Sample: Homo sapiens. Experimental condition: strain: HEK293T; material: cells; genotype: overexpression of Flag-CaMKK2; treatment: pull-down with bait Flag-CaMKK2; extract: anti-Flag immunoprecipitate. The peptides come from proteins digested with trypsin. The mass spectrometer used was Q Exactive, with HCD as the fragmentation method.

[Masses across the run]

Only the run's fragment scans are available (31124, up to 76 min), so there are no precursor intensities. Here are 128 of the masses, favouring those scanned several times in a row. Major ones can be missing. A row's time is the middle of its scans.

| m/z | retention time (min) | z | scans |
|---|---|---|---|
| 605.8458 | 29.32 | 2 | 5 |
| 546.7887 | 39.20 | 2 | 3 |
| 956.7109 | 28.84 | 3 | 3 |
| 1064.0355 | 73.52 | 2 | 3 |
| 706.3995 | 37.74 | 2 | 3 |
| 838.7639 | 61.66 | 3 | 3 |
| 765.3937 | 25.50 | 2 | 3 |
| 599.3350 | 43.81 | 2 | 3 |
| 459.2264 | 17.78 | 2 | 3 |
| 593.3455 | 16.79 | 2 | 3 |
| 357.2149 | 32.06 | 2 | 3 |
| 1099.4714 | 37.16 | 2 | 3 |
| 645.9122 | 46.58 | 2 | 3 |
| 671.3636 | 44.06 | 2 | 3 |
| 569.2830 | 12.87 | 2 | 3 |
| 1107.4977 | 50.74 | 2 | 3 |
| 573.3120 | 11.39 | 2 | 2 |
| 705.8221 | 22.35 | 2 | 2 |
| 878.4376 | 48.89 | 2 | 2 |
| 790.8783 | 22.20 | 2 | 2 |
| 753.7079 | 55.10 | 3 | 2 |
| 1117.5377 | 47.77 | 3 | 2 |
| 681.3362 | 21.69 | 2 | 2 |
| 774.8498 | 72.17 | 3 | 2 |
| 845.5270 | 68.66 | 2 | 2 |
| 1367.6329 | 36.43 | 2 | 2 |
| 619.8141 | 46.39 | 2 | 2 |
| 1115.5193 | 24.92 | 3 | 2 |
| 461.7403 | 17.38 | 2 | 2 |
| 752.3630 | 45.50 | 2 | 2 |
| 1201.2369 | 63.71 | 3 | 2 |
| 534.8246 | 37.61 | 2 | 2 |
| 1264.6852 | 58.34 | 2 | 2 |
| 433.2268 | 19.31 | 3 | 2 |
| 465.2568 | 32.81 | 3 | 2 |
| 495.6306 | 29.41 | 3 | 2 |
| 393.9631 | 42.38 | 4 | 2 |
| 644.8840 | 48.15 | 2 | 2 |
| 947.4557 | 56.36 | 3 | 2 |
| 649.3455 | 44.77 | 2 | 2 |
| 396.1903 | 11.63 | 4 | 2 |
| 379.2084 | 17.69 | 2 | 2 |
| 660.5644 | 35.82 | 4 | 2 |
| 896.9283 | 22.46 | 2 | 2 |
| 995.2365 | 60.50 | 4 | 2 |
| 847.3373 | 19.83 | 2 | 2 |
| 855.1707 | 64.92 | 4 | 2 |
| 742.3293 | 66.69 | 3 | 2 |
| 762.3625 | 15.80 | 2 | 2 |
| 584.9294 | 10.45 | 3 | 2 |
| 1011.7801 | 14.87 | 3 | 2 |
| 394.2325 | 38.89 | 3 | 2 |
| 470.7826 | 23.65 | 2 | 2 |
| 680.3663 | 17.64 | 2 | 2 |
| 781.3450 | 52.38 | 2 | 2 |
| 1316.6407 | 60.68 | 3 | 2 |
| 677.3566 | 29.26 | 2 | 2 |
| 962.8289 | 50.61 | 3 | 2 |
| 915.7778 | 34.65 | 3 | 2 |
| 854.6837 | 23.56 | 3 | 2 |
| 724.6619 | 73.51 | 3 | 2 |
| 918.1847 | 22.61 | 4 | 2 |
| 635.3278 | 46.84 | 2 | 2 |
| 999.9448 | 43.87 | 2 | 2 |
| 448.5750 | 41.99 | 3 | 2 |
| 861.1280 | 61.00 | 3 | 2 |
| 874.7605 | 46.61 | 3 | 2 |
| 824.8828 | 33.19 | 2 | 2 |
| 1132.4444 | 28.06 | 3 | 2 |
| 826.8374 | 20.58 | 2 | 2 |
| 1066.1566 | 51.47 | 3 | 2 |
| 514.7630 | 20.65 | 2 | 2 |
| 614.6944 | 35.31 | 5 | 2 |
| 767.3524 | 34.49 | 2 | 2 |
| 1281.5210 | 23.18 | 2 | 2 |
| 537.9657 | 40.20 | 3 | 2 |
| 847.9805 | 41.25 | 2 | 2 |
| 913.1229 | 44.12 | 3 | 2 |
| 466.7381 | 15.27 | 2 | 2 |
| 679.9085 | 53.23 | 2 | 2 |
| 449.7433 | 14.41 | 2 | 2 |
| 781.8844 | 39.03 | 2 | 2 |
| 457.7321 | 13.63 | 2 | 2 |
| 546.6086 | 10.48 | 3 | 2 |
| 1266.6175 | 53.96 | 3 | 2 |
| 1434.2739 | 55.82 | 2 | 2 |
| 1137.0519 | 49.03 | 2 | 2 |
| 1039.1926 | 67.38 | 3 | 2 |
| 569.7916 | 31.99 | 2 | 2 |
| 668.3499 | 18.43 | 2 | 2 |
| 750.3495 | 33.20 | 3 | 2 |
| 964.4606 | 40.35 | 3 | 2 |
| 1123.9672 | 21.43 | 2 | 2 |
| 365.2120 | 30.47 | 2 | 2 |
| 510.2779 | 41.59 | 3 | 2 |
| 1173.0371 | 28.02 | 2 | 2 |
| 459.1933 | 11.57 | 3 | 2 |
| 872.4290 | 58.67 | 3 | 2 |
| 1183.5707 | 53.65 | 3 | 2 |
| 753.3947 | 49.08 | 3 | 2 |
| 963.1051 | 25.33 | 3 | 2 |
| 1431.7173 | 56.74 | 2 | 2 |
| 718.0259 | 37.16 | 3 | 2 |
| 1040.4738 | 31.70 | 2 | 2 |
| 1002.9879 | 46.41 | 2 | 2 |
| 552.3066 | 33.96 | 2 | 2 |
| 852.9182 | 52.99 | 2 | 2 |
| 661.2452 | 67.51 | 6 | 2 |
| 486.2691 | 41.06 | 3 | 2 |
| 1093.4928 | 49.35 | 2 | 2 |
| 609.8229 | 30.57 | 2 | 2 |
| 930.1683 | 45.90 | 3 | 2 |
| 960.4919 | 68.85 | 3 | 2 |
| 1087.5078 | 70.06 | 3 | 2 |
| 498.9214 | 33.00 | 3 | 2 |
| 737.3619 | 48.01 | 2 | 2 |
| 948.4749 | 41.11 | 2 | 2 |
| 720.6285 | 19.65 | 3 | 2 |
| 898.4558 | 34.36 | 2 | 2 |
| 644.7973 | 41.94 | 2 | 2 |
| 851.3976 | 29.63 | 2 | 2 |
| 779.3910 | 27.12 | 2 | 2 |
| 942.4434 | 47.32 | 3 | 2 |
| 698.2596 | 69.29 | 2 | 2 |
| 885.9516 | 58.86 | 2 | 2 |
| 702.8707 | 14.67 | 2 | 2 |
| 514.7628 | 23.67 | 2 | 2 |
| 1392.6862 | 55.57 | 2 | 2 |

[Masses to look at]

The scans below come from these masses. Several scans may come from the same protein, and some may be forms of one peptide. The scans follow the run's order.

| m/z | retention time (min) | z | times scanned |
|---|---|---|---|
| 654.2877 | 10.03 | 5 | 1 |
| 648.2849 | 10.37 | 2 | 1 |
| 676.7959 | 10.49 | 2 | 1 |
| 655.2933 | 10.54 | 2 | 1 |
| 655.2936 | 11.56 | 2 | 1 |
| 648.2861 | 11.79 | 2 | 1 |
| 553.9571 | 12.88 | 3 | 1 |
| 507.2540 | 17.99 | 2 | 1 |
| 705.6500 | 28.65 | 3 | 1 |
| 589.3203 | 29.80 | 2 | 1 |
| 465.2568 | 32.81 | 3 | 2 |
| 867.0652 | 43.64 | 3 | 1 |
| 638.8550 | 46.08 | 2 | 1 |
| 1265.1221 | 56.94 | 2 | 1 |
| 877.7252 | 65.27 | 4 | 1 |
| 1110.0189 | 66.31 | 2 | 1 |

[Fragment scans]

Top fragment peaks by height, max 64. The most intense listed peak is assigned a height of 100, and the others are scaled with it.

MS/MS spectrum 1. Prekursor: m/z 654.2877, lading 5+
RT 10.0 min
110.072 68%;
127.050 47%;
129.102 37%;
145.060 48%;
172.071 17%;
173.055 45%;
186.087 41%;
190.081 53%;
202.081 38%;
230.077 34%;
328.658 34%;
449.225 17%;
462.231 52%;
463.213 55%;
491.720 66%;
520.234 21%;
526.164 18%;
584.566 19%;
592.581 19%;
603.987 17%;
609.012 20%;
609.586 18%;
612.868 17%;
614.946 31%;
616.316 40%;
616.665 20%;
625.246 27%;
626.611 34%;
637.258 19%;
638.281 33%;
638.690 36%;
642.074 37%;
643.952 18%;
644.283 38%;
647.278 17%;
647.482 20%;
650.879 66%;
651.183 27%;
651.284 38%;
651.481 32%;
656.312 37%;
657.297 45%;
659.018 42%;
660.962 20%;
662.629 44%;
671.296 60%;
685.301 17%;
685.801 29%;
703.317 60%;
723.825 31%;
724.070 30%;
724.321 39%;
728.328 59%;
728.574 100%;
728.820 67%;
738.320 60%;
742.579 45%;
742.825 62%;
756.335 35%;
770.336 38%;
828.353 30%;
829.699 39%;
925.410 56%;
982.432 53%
Peak labels: none made
Proposed sequence: unassigned

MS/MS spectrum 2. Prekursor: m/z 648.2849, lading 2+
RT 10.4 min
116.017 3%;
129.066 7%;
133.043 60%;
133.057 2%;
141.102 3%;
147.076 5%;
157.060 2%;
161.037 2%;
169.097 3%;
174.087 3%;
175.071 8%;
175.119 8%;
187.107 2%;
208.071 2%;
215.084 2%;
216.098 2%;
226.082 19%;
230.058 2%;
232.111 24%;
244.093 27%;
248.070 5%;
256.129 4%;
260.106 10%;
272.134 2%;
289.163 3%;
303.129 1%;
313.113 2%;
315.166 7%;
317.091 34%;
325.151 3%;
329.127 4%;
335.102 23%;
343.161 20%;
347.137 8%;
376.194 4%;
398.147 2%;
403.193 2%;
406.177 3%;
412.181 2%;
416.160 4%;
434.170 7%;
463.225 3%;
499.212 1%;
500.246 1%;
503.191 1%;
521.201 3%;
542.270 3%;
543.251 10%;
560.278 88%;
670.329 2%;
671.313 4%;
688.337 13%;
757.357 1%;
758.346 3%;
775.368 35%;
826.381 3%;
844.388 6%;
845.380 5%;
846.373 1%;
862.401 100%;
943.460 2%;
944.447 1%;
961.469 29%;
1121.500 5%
Peak labels: [(175.12, "y1 +R"), (289.16, "y2 +N"), (376.19, "y3 +S"), (463.23, "y4 +S"), (560.28, "y5 +P"), (688.34, "y6 +Q"), (775.37, "y7 +S"), (862.40, "y8 +S"), (961.47, "y9 +V"), (1121.50, "y10 +C(+57.02)"), (175.07, "b2 +SS"), (335.10, "b3 +C(+57.02)"), (434.17, "b4 +V"), (521.20, "b5 +S"), (272.13, "y2-NH3"), (542.27, "y5-H2O"), (543.25, "y5-NH3"), (670.33, "y6-H2O"), (671.31, "y6-NH3"), (757.36, "y7-H2O"), (758.35, "y7-NH3"), (844.39, "y8-H2O"), (845.38, "y8-NH3"), (943.46, "y9-H2O"), (944.45, "y9-NH3"), (157.06, "b2-H2O"), (317.09, "b3-H2O"), (416.16, "b4-H2O"), (503.19, "b5-H2O"), (147.08, "a2"), (406.18, "a4"), (169.10, "int. VS-H2O"), (187.11, "int. VS"), (216.10, "int. SQ"), (230.06, "int. SC(+57.02)-H2O"), (232.11, "int. C(+57.02)V-CO"), (248.07, "int. SC(+57.02)"), (260.11, "int. C(+57.02)V"), (303.13, "int. SSQ"), (329.13, "int. SC(+57.02)V-H2O"), (347.14, "int. SC(+57.02)V"), (133.04, "Imm-C(cam)")]
Proposed sequence: SSC(+57.02)VSSQPSSNR
Est. probability: 0.99
From: Calcium/calmodulin-dependent protein kinase kinase 2 (CAMKK2, Q96RR4)

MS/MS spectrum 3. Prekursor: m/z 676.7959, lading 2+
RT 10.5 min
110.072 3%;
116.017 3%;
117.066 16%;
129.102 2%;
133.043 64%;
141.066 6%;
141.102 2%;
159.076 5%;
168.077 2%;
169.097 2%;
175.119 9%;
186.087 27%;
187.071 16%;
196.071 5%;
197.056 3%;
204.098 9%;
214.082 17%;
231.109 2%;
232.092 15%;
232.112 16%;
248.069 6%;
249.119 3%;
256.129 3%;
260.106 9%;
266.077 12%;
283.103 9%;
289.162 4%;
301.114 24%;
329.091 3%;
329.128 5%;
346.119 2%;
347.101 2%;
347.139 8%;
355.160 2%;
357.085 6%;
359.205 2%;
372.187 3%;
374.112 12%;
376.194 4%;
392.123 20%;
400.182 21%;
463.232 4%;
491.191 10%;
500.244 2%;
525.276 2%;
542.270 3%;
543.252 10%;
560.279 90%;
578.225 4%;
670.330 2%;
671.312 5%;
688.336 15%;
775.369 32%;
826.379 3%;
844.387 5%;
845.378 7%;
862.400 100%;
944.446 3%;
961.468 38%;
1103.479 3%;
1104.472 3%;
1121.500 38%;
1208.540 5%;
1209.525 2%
Compared with scan 2, the neutral mass is about 57.02 Da heavier. Shared peaks include scan 2's y2, y3, y5, y6, y7, y8, y9 and y10. Moved by the same mass: scan 2's b2 to 232.09, b3 to 392.12, b4 to 491.19, b5 to 578.23.
Peak labels: [(175.12, "y1 +R"), (289.16, "y2 +N"), (376.19, "y3 +S"), (560.28, "y5 +PS"), (688.34, "y6 +Q"), (775.37, "y7 +S"), (862.40, "y8 +S"), (961.47, "y9 +V"), (1121.50, "y10 +C(+57.02)"), (1208.54, "y11 +S"), (232.09, "b2 +(+57.02)-SS"), (392.12, "b3 +C(+57.02)"), (491.19, "b4 +V"), (578.23, "b5 +S"), (542.27, "y5-H2O"), (543.25, "y5-NH3"), (670.33, "y6-H2O"), (671.31, "y6-NH3"), (844.39, "y8-H2O"), (845.38, "y8-NH3"), (944.45, "y9-NH3"), (1103.48, "y10-H2O"), (1104.47, "y10-NH3"), (214.08, "b2-H2O"), (374.11, "b3-H2O"), (117.07, "a1"), (204.10, "a2"), (232.11, "int. C(+57.02)V-CO"), (248.07, "int. SC(+57.02)"), (260.11, "int. C(+57.02)V"), (329.13, "int. SC(+57.02)V-H2O"), (347.14, "int. SC(+57.02)V"), (400.18, "int. SSQP"), (133.04, "Imm-C(cam)")]
Proposed sequence: (+57.02)-SSC(+57.02)VSSQPSSNR
Est. probability: 0.85
From: Calcium/calmodulin-dependent protein kinase kinase 2 (CAMKK2, Q96RR4)

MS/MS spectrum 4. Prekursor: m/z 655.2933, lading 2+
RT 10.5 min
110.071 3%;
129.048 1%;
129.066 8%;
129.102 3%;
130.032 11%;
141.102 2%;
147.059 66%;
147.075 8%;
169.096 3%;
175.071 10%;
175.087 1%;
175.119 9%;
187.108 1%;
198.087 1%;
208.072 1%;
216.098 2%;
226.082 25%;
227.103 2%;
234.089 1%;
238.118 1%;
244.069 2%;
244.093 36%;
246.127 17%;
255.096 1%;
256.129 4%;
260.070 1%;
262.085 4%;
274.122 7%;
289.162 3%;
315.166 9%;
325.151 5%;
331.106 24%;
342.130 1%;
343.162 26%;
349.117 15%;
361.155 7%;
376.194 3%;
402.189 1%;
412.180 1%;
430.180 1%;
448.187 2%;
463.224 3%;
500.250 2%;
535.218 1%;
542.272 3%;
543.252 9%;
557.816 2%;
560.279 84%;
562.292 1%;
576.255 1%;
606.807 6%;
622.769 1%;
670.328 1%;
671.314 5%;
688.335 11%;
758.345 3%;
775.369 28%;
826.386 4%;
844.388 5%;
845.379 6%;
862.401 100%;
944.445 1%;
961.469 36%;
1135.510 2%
Compared with scan 2, the neutral mass is about 14.02 Da heavier. Recurring here: scan 2's y2, y3, y4, y5, y6, y7, y8 and y9. Moved by the same mass: that scan's b3 to 349.12, b4 to 448.19, b5 to 535.22, y10 to 1135.51.
Peak labels: [(175.12, "y1 +R"), (289.16, "y2 +N"), (376.19, "y3 +S"), (463.22, "y4 +S"), (560.28, "y5 +P"), (688.34, "y6 +Q"), (775.37, "y7 +S"), (862.40, "y8 +S"), (961.47, "y9 +V"), (1135.51, "y10 +C(+71.04)"), (175.07, "b2 +SS"), (349.12, "b3 +C(+71.04)"), (448.19, "b4 +V"), (535.22, "b5 +S"), (542.27, "y5-H2O"), (543.25, "y5-NH3"), (670.33, "y6-H2O"), (671.31, "y6-NH3"), (758.35, "y7-NH3"), (844.39, "y8-H2O"), (845.38, "y8-NH3"), (944.45, "y9-NH3"), (331.11, "b3-H2O"), (430.18, "b4-H2O"), (147.08, "a2"), (169.10, "int. VS-H2O"), (187.11, "int. VS"), (198.09, "int. SQ-H2O"), (216.10, "int. SQ"), (234.09, "int. SC(+71.04)-CO"), (246.13, "int. C(+71.04)V-CO"), (262.09, "int. SC(+71.04)"), (274.12, "int. C(+71.04)V"), (361.16, "int. SC(+71.04)V")]
Proposed sequence: SSC(+71.04)VSSQPSSNR
Est. probability: 0.90
From: Calcium/calmodulin-dependent protein kinase kinase 2 (CAMKK2, Q96RR4)

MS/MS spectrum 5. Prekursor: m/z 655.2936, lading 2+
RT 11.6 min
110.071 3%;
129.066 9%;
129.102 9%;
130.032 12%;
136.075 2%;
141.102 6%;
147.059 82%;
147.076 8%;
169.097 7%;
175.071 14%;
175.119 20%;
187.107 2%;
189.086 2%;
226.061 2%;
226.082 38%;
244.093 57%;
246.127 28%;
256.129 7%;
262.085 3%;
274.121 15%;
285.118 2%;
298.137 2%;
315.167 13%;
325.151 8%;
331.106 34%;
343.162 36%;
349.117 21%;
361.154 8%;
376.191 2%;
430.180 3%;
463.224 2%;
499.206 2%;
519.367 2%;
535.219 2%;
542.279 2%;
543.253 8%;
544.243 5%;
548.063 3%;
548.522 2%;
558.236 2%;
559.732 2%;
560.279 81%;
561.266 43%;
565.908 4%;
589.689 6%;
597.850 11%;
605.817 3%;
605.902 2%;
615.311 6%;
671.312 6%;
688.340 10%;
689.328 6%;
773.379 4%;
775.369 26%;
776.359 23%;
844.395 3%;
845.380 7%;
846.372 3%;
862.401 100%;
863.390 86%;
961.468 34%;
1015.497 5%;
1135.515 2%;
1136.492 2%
Same precursor as scan 4. Recurring here: scan 4's y3, y4, y5, y6, y7, y8, y9 and y10.
Peak labels: [(175.12, "y1 +R"), (376.19, "y3 +SN"), (463.22, "y4 +S"), (560.28, "y5 +P"), (688.34, "y6 +Q"), (775.37, "y7 +S"), (862.40, "y8 +S"), (961.47, "y9 +V"), (1135.52, "y10 +C(+71.04)"), (175.07, "b2 +SS"), (349.12, "b3 +C(+71.04)"), (535.22, "b5 +VS"), (543.25, "y5-NH3"), (671.31, "y6-NH3"), (844.40, "y8-H2O"), (845.38, "y8-NH3"), (331.11, "b3-H2O"), (430.18, "b4-H2O"), (147.08, "a2"), (169.10, "int. VS-H2O"), (187.11, "int. VS"), (246.13, "int. C(+71.04)V-CO"), (262.09, "int. SC(+71.04)"), (274.12, "int. C(+71.04)V"), (361.15, "int. SC(+71.04)V")]
Proposed sequence: SSC(+71.04)VSSQPSSNR
Est. probability: 0.90
From: Calcium/calmodulin-dependent protein kinase kinase 2 (CAMKK2, Q96RR4)

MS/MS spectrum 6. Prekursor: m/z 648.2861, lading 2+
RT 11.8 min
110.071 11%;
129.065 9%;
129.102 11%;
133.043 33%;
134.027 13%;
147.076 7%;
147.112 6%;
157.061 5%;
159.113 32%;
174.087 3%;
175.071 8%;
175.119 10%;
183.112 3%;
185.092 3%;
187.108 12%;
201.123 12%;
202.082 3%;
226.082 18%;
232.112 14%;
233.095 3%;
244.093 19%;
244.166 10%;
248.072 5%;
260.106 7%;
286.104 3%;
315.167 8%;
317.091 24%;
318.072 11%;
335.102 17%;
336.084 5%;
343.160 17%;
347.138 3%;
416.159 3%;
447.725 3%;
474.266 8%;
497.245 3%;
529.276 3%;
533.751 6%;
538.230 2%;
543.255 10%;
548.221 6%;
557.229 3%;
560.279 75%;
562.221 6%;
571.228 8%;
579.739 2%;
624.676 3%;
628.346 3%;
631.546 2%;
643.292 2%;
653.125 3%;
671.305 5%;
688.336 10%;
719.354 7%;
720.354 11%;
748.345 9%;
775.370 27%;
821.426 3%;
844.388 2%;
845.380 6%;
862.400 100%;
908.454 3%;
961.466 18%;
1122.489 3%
The same precursor as scan 2. Shared peaks include that scan's b2, b3, y1, y5, y6, y7, y8 and y9.
Peak labels: [(175.12, "y1 +R"), (560.28, "y5"), (688.34, "y6 +Q"), (775.37, "y7 +S"), (862.40, "y8 +S"), (961.47, "y9 +V"), (175.07, "b2 +SS"), (335.10, "b3 +C(+57.02)"), (543.26, "y5-NH3"), (671.31, "y6-NH3"), (844.39, "y8-H2O"), (845.38, "y8-NH3"), (157.06, "b2-H2O"), (317.09, "b3-H2O"), (416.16, "b4-H2O"), (147.08, "a2"), (159.11, "int. VS-CO"), (174.09, "int. SN-CO"), (185.09, "int. PS"), (187.11, "int. VS"), (202.08, "int. SN"), (232.11, "int. C(+57.02)V-CO"), (248.07, "int. SC(+57.02)"), (260.11, "int. C(+57.02)V"), (347.14, "int. SC(+57.02)V"), (133.04, "Imm-C(cam)")]
Proposed sequence: SSC(+57.02)VSSQPSSNR
Est. probability: 0.99
From: Calcium/calmodulin-dependent protein kinase kinase 2 (CAMKK2, Q96RR4)

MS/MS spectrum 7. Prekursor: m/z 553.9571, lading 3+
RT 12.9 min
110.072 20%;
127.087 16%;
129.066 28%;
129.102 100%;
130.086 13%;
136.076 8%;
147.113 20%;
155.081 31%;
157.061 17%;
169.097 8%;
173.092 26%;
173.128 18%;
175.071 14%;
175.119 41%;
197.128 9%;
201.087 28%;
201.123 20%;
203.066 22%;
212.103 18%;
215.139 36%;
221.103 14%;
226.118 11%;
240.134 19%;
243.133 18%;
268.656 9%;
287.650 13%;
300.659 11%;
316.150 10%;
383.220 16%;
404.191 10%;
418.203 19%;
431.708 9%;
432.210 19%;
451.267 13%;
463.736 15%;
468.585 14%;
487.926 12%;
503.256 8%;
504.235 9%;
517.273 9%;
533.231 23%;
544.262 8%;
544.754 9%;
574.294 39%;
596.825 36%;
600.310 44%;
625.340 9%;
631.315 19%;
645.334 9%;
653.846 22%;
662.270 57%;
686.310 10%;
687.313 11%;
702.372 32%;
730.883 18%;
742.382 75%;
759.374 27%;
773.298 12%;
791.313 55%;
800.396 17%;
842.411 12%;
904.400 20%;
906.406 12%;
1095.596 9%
Peak labels: [(175.12, "y1 +R"), (574.29, "y5"), (287.65, "y5(2+)"), (645.33, "y6 +A"), (742.38, "y7 +P"), (1095.60, "y10 +PQK"), (596.83, "y11(2+) +P"), (625.34, "y12(2+) +G"), (653.85, "y13(2+) +G"), (702.37, "y14(2+) +P"), (730.88, "y15(2+) +G"), (129.07, "b2 +AG"), (212.10, "int. GPG"), (226.12, "int. AGP"), (451.27, "int. PPQK")]
Proposed sequence: AGAGPGGPPQKPAPSSQR
Est. probability: 0.99
From: U3 small nucleolar RNA-associated protein 18 homolog (UTP18, Q9Y5J1)

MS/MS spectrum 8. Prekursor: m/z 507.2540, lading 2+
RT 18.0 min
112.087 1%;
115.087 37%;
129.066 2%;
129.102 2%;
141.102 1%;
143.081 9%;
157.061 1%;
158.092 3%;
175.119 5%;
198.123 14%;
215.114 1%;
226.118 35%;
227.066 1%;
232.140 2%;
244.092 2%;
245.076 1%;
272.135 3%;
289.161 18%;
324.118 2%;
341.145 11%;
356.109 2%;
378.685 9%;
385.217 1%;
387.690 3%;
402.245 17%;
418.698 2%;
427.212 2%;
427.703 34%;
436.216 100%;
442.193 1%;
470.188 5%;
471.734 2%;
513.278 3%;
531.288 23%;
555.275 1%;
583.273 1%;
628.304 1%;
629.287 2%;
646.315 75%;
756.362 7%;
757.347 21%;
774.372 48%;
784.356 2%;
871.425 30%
Peak labels: [(175.12, "y1 +R"), (232.14, "y2 +G"), (289.16, "y3 +G"), (402.25, "y4 +L"), (531.29, "y5 +E"), (646.32, "y6 +D"), (774.37, "y7 +Q"), (387.69, "y7(2+)"), (871.43, "y8 +P"), (436.22, "y8(2+)"), (471.73, "y9(2+) +A"), (143.08, "b2 +AA"), (158.09, "y1-NH3"), (215.11, "y2-NH3"), (272.14, "y3-NH3"), (385.22, "y4-NH3"), (513.28, "y5-H2O"), (628.30, "y6-H2O"), (629.29, "y6-NH3"), (756.36, "y7-H2O"), (757.35, "y7-NH3"), (378.69, "y7-H2O(2+)"), (427.21, "y8-H2O(2+)"), (427.70, "y8-NH3(2+)"), (115.09, "a2"), (198.12, "int. PQ-CO"), (226.12, "int. PQ"), (227.07, "int. DE-H2O"), (244.09, "int. QD"), (245.08, "int. DE"), (341.15, "int. PQD"), (470.19, "int. PQDE"), (583.27, "int. PQDEL"), (112.09, "Imm-R-NH3")]
Proposed sequence: AAPQDELGGR
Est. probability: 0.99
From: Calcium/calmodulin-dependent protein kinase kinase 2 (CAMKK2, Q96RR4)

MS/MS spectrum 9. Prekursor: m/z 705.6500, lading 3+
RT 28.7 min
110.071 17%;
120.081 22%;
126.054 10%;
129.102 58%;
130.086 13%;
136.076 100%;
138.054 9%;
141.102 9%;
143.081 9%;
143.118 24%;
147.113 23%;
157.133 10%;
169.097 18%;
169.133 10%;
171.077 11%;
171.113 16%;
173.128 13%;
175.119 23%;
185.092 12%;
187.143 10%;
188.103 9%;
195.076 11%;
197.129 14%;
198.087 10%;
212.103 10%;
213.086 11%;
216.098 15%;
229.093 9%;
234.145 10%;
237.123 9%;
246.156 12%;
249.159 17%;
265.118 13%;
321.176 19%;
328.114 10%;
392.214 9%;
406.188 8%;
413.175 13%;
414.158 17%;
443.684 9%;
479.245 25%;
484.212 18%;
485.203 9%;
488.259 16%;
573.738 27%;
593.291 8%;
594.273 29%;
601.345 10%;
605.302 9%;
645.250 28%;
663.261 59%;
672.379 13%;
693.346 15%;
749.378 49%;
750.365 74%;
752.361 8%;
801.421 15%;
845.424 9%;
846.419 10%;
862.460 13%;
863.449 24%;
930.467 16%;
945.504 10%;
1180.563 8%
Peak labels: [(175.12, "y1 +R"), (171.11, "b2 +VA"), (143.12, "a2"), (136.08, "Imm-Y")]
Proposed sequence: VAAC(+57.02)VWC(+57.02)N(+0.98)GEEYRGAVDR isolated at M+2
Est. probability: 0.30
From: Putative macrophage stimulating 1-like protein (MST1L, Q2TV78), if the peptide is right

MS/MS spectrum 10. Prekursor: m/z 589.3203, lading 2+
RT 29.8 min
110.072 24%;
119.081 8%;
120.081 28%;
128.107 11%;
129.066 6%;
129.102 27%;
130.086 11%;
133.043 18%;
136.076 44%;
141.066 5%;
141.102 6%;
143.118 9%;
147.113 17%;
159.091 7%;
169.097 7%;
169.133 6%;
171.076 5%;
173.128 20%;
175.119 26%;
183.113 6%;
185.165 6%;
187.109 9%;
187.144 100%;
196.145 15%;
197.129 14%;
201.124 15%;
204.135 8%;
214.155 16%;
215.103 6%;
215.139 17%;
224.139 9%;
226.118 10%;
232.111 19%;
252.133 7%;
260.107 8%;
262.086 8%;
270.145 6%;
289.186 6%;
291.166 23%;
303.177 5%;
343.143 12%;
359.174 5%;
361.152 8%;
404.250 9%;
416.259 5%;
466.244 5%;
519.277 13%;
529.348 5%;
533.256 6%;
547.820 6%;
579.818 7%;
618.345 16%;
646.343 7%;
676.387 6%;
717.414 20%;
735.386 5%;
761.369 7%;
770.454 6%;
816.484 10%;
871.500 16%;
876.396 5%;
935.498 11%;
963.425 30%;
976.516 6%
Peak labels: [(175.12, "y1 +R"), (303.18, "y2 +Q"), (416.26, "y3 +L"), (529.35, "y4 +L"), (676.39, "y5 +M(+15.99)"), (935.50, "y8 +TSA"), (770.45, "y7-CH4SO"), (871.50, "y8-CH4SO"), (224.14, "b2-H2O"), (214.16, "a2"), (579.82, "parent-H2O(2+)")]
Proposed sequence: QLTSAM(+15.99)LLQR isolated at M+1
Est. probability: 0.55
Other possibilities: VTSVMMLLQR (confidence 0.25)
From: E3 SUMO-protein ligase PIAS2 (PIAS2, O75928), if the peptide is right

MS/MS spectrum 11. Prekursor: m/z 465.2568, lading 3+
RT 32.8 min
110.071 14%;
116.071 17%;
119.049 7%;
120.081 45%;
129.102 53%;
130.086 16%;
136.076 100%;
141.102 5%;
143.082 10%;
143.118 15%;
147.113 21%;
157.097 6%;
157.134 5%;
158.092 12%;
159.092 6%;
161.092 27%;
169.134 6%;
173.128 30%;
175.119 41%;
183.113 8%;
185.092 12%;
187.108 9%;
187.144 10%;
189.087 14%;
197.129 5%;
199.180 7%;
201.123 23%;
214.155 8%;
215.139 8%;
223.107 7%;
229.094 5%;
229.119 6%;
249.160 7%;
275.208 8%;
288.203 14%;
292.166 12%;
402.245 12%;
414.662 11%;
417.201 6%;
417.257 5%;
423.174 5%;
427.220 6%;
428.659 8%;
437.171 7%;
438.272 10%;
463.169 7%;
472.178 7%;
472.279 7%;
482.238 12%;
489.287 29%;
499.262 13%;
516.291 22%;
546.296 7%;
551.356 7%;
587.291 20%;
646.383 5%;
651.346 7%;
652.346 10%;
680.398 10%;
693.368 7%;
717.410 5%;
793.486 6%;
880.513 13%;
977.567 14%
Peak labels: [(147.11, "y1 +K"), (275.21, "y2 +K"), (438.27, "y3 +Y"), (551.36, "y4 +I"), (680.40, "y5 +E"), (793.49, "y6 +L"), (880.51, "y7 +S"), (977.57, "y8 +P"), (489.29, "y8(2+)"), (189.09, "b2 +TS"), (417.20, "b4 +LD"), (129.10, "y1-H2O"), (130.09, "y1-NH3"), (161.09, "a2"), (427.22, "int. PSLE"), (136.08, "Imm-Y")]
Proposed sequence: TSLDPSLEIYKK
Est. probability: 0.99
From: Coiled-coil domain-containing protein 134 (CCDC134, Q9H6E4)

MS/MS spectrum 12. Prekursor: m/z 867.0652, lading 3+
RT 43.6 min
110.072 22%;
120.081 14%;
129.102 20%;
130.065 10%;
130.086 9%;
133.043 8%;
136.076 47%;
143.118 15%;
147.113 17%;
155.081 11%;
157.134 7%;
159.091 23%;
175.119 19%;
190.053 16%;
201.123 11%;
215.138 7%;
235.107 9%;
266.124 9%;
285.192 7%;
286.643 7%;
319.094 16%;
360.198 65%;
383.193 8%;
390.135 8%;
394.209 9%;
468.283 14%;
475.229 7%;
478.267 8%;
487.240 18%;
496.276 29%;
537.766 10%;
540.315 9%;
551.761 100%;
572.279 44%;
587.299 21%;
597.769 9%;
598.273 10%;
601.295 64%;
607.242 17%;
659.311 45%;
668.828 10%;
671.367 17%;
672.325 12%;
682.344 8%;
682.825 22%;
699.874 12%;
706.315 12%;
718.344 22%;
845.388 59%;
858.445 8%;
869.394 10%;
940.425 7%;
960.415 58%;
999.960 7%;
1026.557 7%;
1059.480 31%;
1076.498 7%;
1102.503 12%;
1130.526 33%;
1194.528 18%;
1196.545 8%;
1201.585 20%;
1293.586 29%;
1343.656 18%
Peak labels: [(175.12, "y1 +R"), (360.20, "y3 +GQ"), (475.23, "y4 +D"), (572.28, "y5 +P"), (286.64, "y5(2+)"), (659.31, "y6 +S"), (845.39, "y7 +W"), (960.42, "y8 +D"), (1059.48, "y9 +V"), (1130.53, "y10 +A"), (1293.59, "y11 +Y"), (999.96, "y18(2+)"), (601.30, "b5"), (143.12, "a1"), (155.08, "int. PG"), (235.11, "int. YA"), (266.12, "int. GHA"), (383.19, "int. DLPG"), (110.07, "Imm-H"), (136.08, "Imm-Y"), (159.09, "Imm-W")]
Proposed sequence: (+57.02)-LAMDLPGHADEVYAVDWSPDGQR
Est. probability: 0.70
From: Notchless protein homolog 1 (NLE1, Q9NVX2), if the peptide is right

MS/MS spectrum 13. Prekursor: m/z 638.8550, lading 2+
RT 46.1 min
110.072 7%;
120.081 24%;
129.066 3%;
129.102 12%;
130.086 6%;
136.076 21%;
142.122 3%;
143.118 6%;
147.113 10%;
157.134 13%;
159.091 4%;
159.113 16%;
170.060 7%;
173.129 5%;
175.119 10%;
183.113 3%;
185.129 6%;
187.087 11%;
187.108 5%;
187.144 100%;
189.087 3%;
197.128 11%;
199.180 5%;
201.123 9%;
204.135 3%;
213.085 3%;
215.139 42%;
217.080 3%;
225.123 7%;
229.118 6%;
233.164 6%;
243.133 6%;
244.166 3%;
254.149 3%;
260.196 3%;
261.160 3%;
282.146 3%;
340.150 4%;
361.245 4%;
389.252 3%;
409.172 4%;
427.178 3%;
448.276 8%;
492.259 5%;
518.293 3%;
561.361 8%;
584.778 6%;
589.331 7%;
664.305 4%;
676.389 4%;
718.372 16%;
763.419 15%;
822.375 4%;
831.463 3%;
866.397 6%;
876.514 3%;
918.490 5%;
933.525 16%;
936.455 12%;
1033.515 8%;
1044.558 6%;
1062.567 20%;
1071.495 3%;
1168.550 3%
Peak labels: [(147.11, "y1 +K"), (260.20, "y2 +I"), (361.25, "y3 +T"), (448.28, "y4 +S"), (561.36, "y5 +L"), (676.39, "y6 +D"), (763.42, "y7 +S"), (933.53, "y9 +GL"), (1062.57, "y10 +E"), (215.14, "b2 +TL"), (129.10, "y1-H2O"), (130.09, "y1-NH3"), (1044.56, "y10-H2O"), (197.13, "b2-H2O"), (187.14, "a2"), (173.13, "int. LS-CO"), (183.11, "int. LS-H2O"), (189.09, "int. ST"), (201.12, "int. LS"), (225.12, "int. LE-H2O"), (229.12, "int. DL"), (243.13, "int. LE")]
Proposed sequence: TLEGLSDLSTIK
Est. probability: 0.99
From: E3 SUMO-protein ligase PIAS2 (PIAS2, O75928)

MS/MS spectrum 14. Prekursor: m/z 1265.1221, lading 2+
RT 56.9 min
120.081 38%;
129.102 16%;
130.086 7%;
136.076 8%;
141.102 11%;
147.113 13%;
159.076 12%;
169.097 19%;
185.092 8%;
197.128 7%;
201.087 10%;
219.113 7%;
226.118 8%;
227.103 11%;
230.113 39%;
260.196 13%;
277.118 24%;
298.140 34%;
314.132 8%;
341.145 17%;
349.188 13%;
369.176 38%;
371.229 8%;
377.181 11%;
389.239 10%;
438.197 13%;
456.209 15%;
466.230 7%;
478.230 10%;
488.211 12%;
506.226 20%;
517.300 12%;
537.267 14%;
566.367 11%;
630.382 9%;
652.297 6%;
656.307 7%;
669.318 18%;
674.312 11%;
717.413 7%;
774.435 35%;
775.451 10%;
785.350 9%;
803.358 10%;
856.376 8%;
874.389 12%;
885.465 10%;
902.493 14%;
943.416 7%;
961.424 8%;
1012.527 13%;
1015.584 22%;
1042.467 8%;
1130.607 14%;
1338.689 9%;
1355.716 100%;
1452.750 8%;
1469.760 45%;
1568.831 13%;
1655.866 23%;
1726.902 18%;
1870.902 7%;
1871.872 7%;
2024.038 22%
Peak labels: [(147.11, "y1 +K"), (260.20, "y2 +L"), (389.24, "y3 +E"), (517.30, "y4 +Q"), (630.38, "y5 +L"), (717.41, "y6 +S"), (774.44, "y7 +G"), (902.49, "y8 +Q"), (1015.58, "y9 +L"), (1130.61, "y10 +D"), (1355.72, "y12 +PQ"), (1469.76, "y13 +N"), (1568.83, "y14 +V"), (1655.87, "y15 +S"), (1726.90, "y16 +A"), (2024.04, "y19 +PAE"), (1012.53, "y19(2+)"), (159.08, "b2 +TG"), (230.11, "b3 +A"), (377.18, "b4 +F"), (506.23, "b5 +E"), (674.31, "b7 +PA"), (803.36, "b8 +E"), (874.39, "b9 +A"), (961.42, "b10 +S"), (129.10, "y1-H2O"), (130.09, "y1-NH3"), (371.23, "y3-H2O"), (885.47, "y8-NH3"), (1338.69, "y12-NH3"), (1452.75, "y13-NH3"), (488.21, "b5-H2O"), (656.31, "b7-H2O"), (785.35, "b8-H2O"), (856.38, "b9-H2O"), (943.42, "b10-H2O"), (349.19, "a4"), (478.23, "a5"), (141.10, "int. PA-CO"), (169.10, "int. PA"), (201.09, "int. AE"), (219.11, "int. AF"), (226.12, "int. PQ"), (227.10, "int. EP"), (277.12, "int. FE"), (298.14, "int. EPA"), (341.15, "int. PQD"), (369.18, "int. PAEA"), (456.21, "int. PAEAS"), (120.08, "Imm-F")]
Proposed sequence: TGAFEPAEASVNPQDLQGSLQELK
Est. probability: 0.99
From: Notchless protein homolog 1 (NLE1, Q9NVX2)

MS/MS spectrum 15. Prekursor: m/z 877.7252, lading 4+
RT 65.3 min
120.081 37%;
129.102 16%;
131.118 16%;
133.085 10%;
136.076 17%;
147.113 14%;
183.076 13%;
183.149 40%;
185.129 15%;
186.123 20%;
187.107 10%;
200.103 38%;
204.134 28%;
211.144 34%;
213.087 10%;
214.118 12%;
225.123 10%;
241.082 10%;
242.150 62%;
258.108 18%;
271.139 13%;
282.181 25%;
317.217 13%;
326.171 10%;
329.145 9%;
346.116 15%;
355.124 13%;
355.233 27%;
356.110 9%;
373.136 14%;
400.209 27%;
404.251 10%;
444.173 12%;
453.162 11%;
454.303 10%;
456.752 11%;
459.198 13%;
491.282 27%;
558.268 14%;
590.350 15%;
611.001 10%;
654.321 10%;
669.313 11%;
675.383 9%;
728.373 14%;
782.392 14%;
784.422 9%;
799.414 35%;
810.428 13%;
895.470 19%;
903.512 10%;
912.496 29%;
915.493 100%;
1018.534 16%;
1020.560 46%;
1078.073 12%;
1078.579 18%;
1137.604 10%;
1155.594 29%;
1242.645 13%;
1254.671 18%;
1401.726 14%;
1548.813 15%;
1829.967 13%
Peak labels: [(147.11, "y1 +K"), (204.13, "y2 +G"), (317.22, "y3 +L"), (404.25, "y4 +S"), (491.28, "y5 +S"), (590.35, "y6 +V"), (903.51, "y9 +AEI"), (1018.53, "y10 +D"), (1155.59, "y11 +H"), (1254.67, "y12 +V"), (1401.73, "y13 +F"), (1548.81, "y14 +F"), (810.43, "y15(2+) +A"), (1829.97, "y17 +PL"), (915.49, "y17(2+)"), (1020.56, "y19(2+) +PL"), (1078.07, "y20(2+) +D"), (242.15, "b2 +LQ"), (355.23, "b3 +L"), (454.30, "b4 +V"), (728.37, "b6 +C(+57.02)N"), (799.41, "b7 +A"), (912.50, "b8 +L"), (129.10, "y1-H2O"), (186.12, "y2-H2O"), (187.11, "y2-NH3"), (1137.60, "y11-H2O"), (225.12, "b2-NH3"), (782.39, "b7-NH3"), (895.47, "b8-NH3"), (183.15, "int. PL-CO"), (185.13, "int. AL"), (200.10, "int. AQ"), (211.14, "int. PL"), (213.09, "int. DP"), (258.11, "int. QE"), (282.18, "int. PLA"), (326.17, "int. DPL"), (329.15, "int. AQE"), (346.12, "int. C(+57.02)NA"), (355.12, "int. QED-H2O"), (373.14, "int. QED"), (444.17, "int. AQED"), (459.20, "int. C(+57.02)NAL"), (675.38, "int. PLAFFV"), (120.08, "Imm-F"), (1078.58, "y20(2+) isotope")]
Proposed sequence: LQLVC(+57.02)NALLAQEDPLPLAFFVHDAEIVSSLGK
Est. probability: 0.90
From: Notchless protein homolog 1 (NLE1, Q9NVX2)

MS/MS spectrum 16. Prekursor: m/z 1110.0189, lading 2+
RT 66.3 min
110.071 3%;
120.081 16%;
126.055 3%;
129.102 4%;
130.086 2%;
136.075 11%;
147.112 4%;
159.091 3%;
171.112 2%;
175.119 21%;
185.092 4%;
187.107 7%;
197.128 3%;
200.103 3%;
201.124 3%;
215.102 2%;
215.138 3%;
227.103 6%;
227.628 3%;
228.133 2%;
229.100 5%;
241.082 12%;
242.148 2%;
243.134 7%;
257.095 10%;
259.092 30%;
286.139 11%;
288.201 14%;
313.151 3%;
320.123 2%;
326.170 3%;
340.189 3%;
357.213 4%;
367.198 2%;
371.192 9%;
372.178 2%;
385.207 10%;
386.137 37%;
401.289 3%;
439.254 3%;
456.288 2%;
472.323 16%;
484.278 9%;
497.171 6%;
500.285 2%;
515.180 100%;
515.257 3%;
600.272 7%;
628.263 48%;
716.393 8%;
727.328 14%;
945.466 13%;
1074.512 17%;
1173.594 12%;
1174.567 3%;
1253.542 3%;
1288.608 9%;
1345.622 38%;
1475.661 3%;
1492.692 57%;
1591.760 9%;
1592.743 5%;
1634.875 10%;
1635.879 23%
Peak labels: [(175.12, "y1 +R"), (288.20, "y2 +L"), (401.29, "y3 +L"), (472.32, "y4 +A"), (716.39, "y6 +ED"), (945.47, "y8 +ND"), (1074.51, "y9 +E"), (1288.61, "y11 +DV"), (1345.62, "y12 +G"), (1492.69, "y13 +F"), (1591.76, "y14 +V"), (257.10, "b2 +C(+39.99)L"), (386.14, "b3 +E"), (515.18, "b4 +E"), (628.26, "b5 +L"), (727.33, "b6 +V"), (1475.66, "y13-NH3"), (497.17, "b4-H2O"), (229.10, "a2"), (600.27, "a5"), (187.11, "int. DV-CO"), (215.10, "int. DV"), (215.14, "int. LE-CO"), (241.08, "int. EE-H2O"), (243.13, "int. LE"), (259.09, "int. EE"), (320.12, "int. FGD"), (372.18, "int. LEE"), (120.08, "Imm-F")]
Proposed sequence: C(+39.99)LEELVFGDVENDEDALLR
Est. probability: 0.75
From: U3 small nucleolar RNA-associated protein 18 homolog (UTP18, Q9Y5J1), if the peptide is right

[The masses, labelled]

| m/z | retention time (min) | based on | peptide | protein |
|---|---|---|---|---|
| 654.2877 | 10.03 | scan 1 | unknown | - |
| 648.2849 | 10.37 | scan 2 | SSC(+57.02)VSSQPSSNR | CAMKK2 |
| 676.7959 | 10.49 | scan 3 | (+57.02)-SSC(+57.02)VSSQPSSNR | CAMKK2 |
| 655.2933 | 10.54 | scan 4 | SSC(+71.04)VSSQPSSNR | CAMKK2 |
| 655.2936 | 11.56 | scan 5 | SSC(+71.04)VSSQPSSNR | CAMKK2 |
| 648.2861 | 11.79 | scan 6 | SSC(+57.02)VSSQPSSNR | CAMKK2 |
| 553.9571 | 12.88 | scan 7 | AGAGPGGPPQKPAPSSQR | UTP18 |
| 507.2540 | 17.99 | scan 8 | AAPQDELGGR | CAMKK2 |
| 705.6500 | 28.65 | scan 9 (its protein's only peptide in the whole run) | VAAC(+57.02)VWC(+57.02)N(+0.98)GEEYRGAVDR isolated at M+2 (only a guess) | MST1L, if the peptide is right (rests on one peptide) |
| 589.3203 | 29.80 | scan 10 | QLTSAM(+15.99)LLQR isolated at M+1 (uncertain) | PIAS2, if the peptide is right |
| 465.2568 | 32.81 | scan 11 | TSLDPSLEIYKK | CCDC134 |
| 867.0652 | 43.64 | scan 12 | (+57.02)-LAMDLPGHADEVYAVDWSPDGQR (uncertain) | NLE1, if the peptide is right |
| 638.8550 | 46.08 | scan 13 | TLEGLSDLSTIK | PIAS2 |
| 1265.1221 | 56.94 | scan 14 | TGAFEPAEASVNPQDLQGSLQELK | NLE1 |
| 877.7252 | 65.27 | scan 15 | LQLVC(+57.02)NALLAQEDPLPLAFFVHDAEIVSSLGK | NLE1 |
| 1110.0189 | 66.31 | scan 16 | C(+39.99)LEELVFGDVENDEDALLR (uncertain) | UTP18, if the peptide is right |

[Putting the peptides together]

- Scans 2, 3, 4, 5, 6 and 8: 2 peptides of Calcium/calmodulin-dependent protein kinase kinase 2 (CAMKK2, Q96RR4). These scans cover residues 2-23 of its 588 residues.
- Scans 14 and 15: 2 peptides of Notchless protein homolog 1 (NLE1, Q9NVX2). These scans cover residues 44-75 and 303-326 of its 485 residues. Scan 12 may belong here too.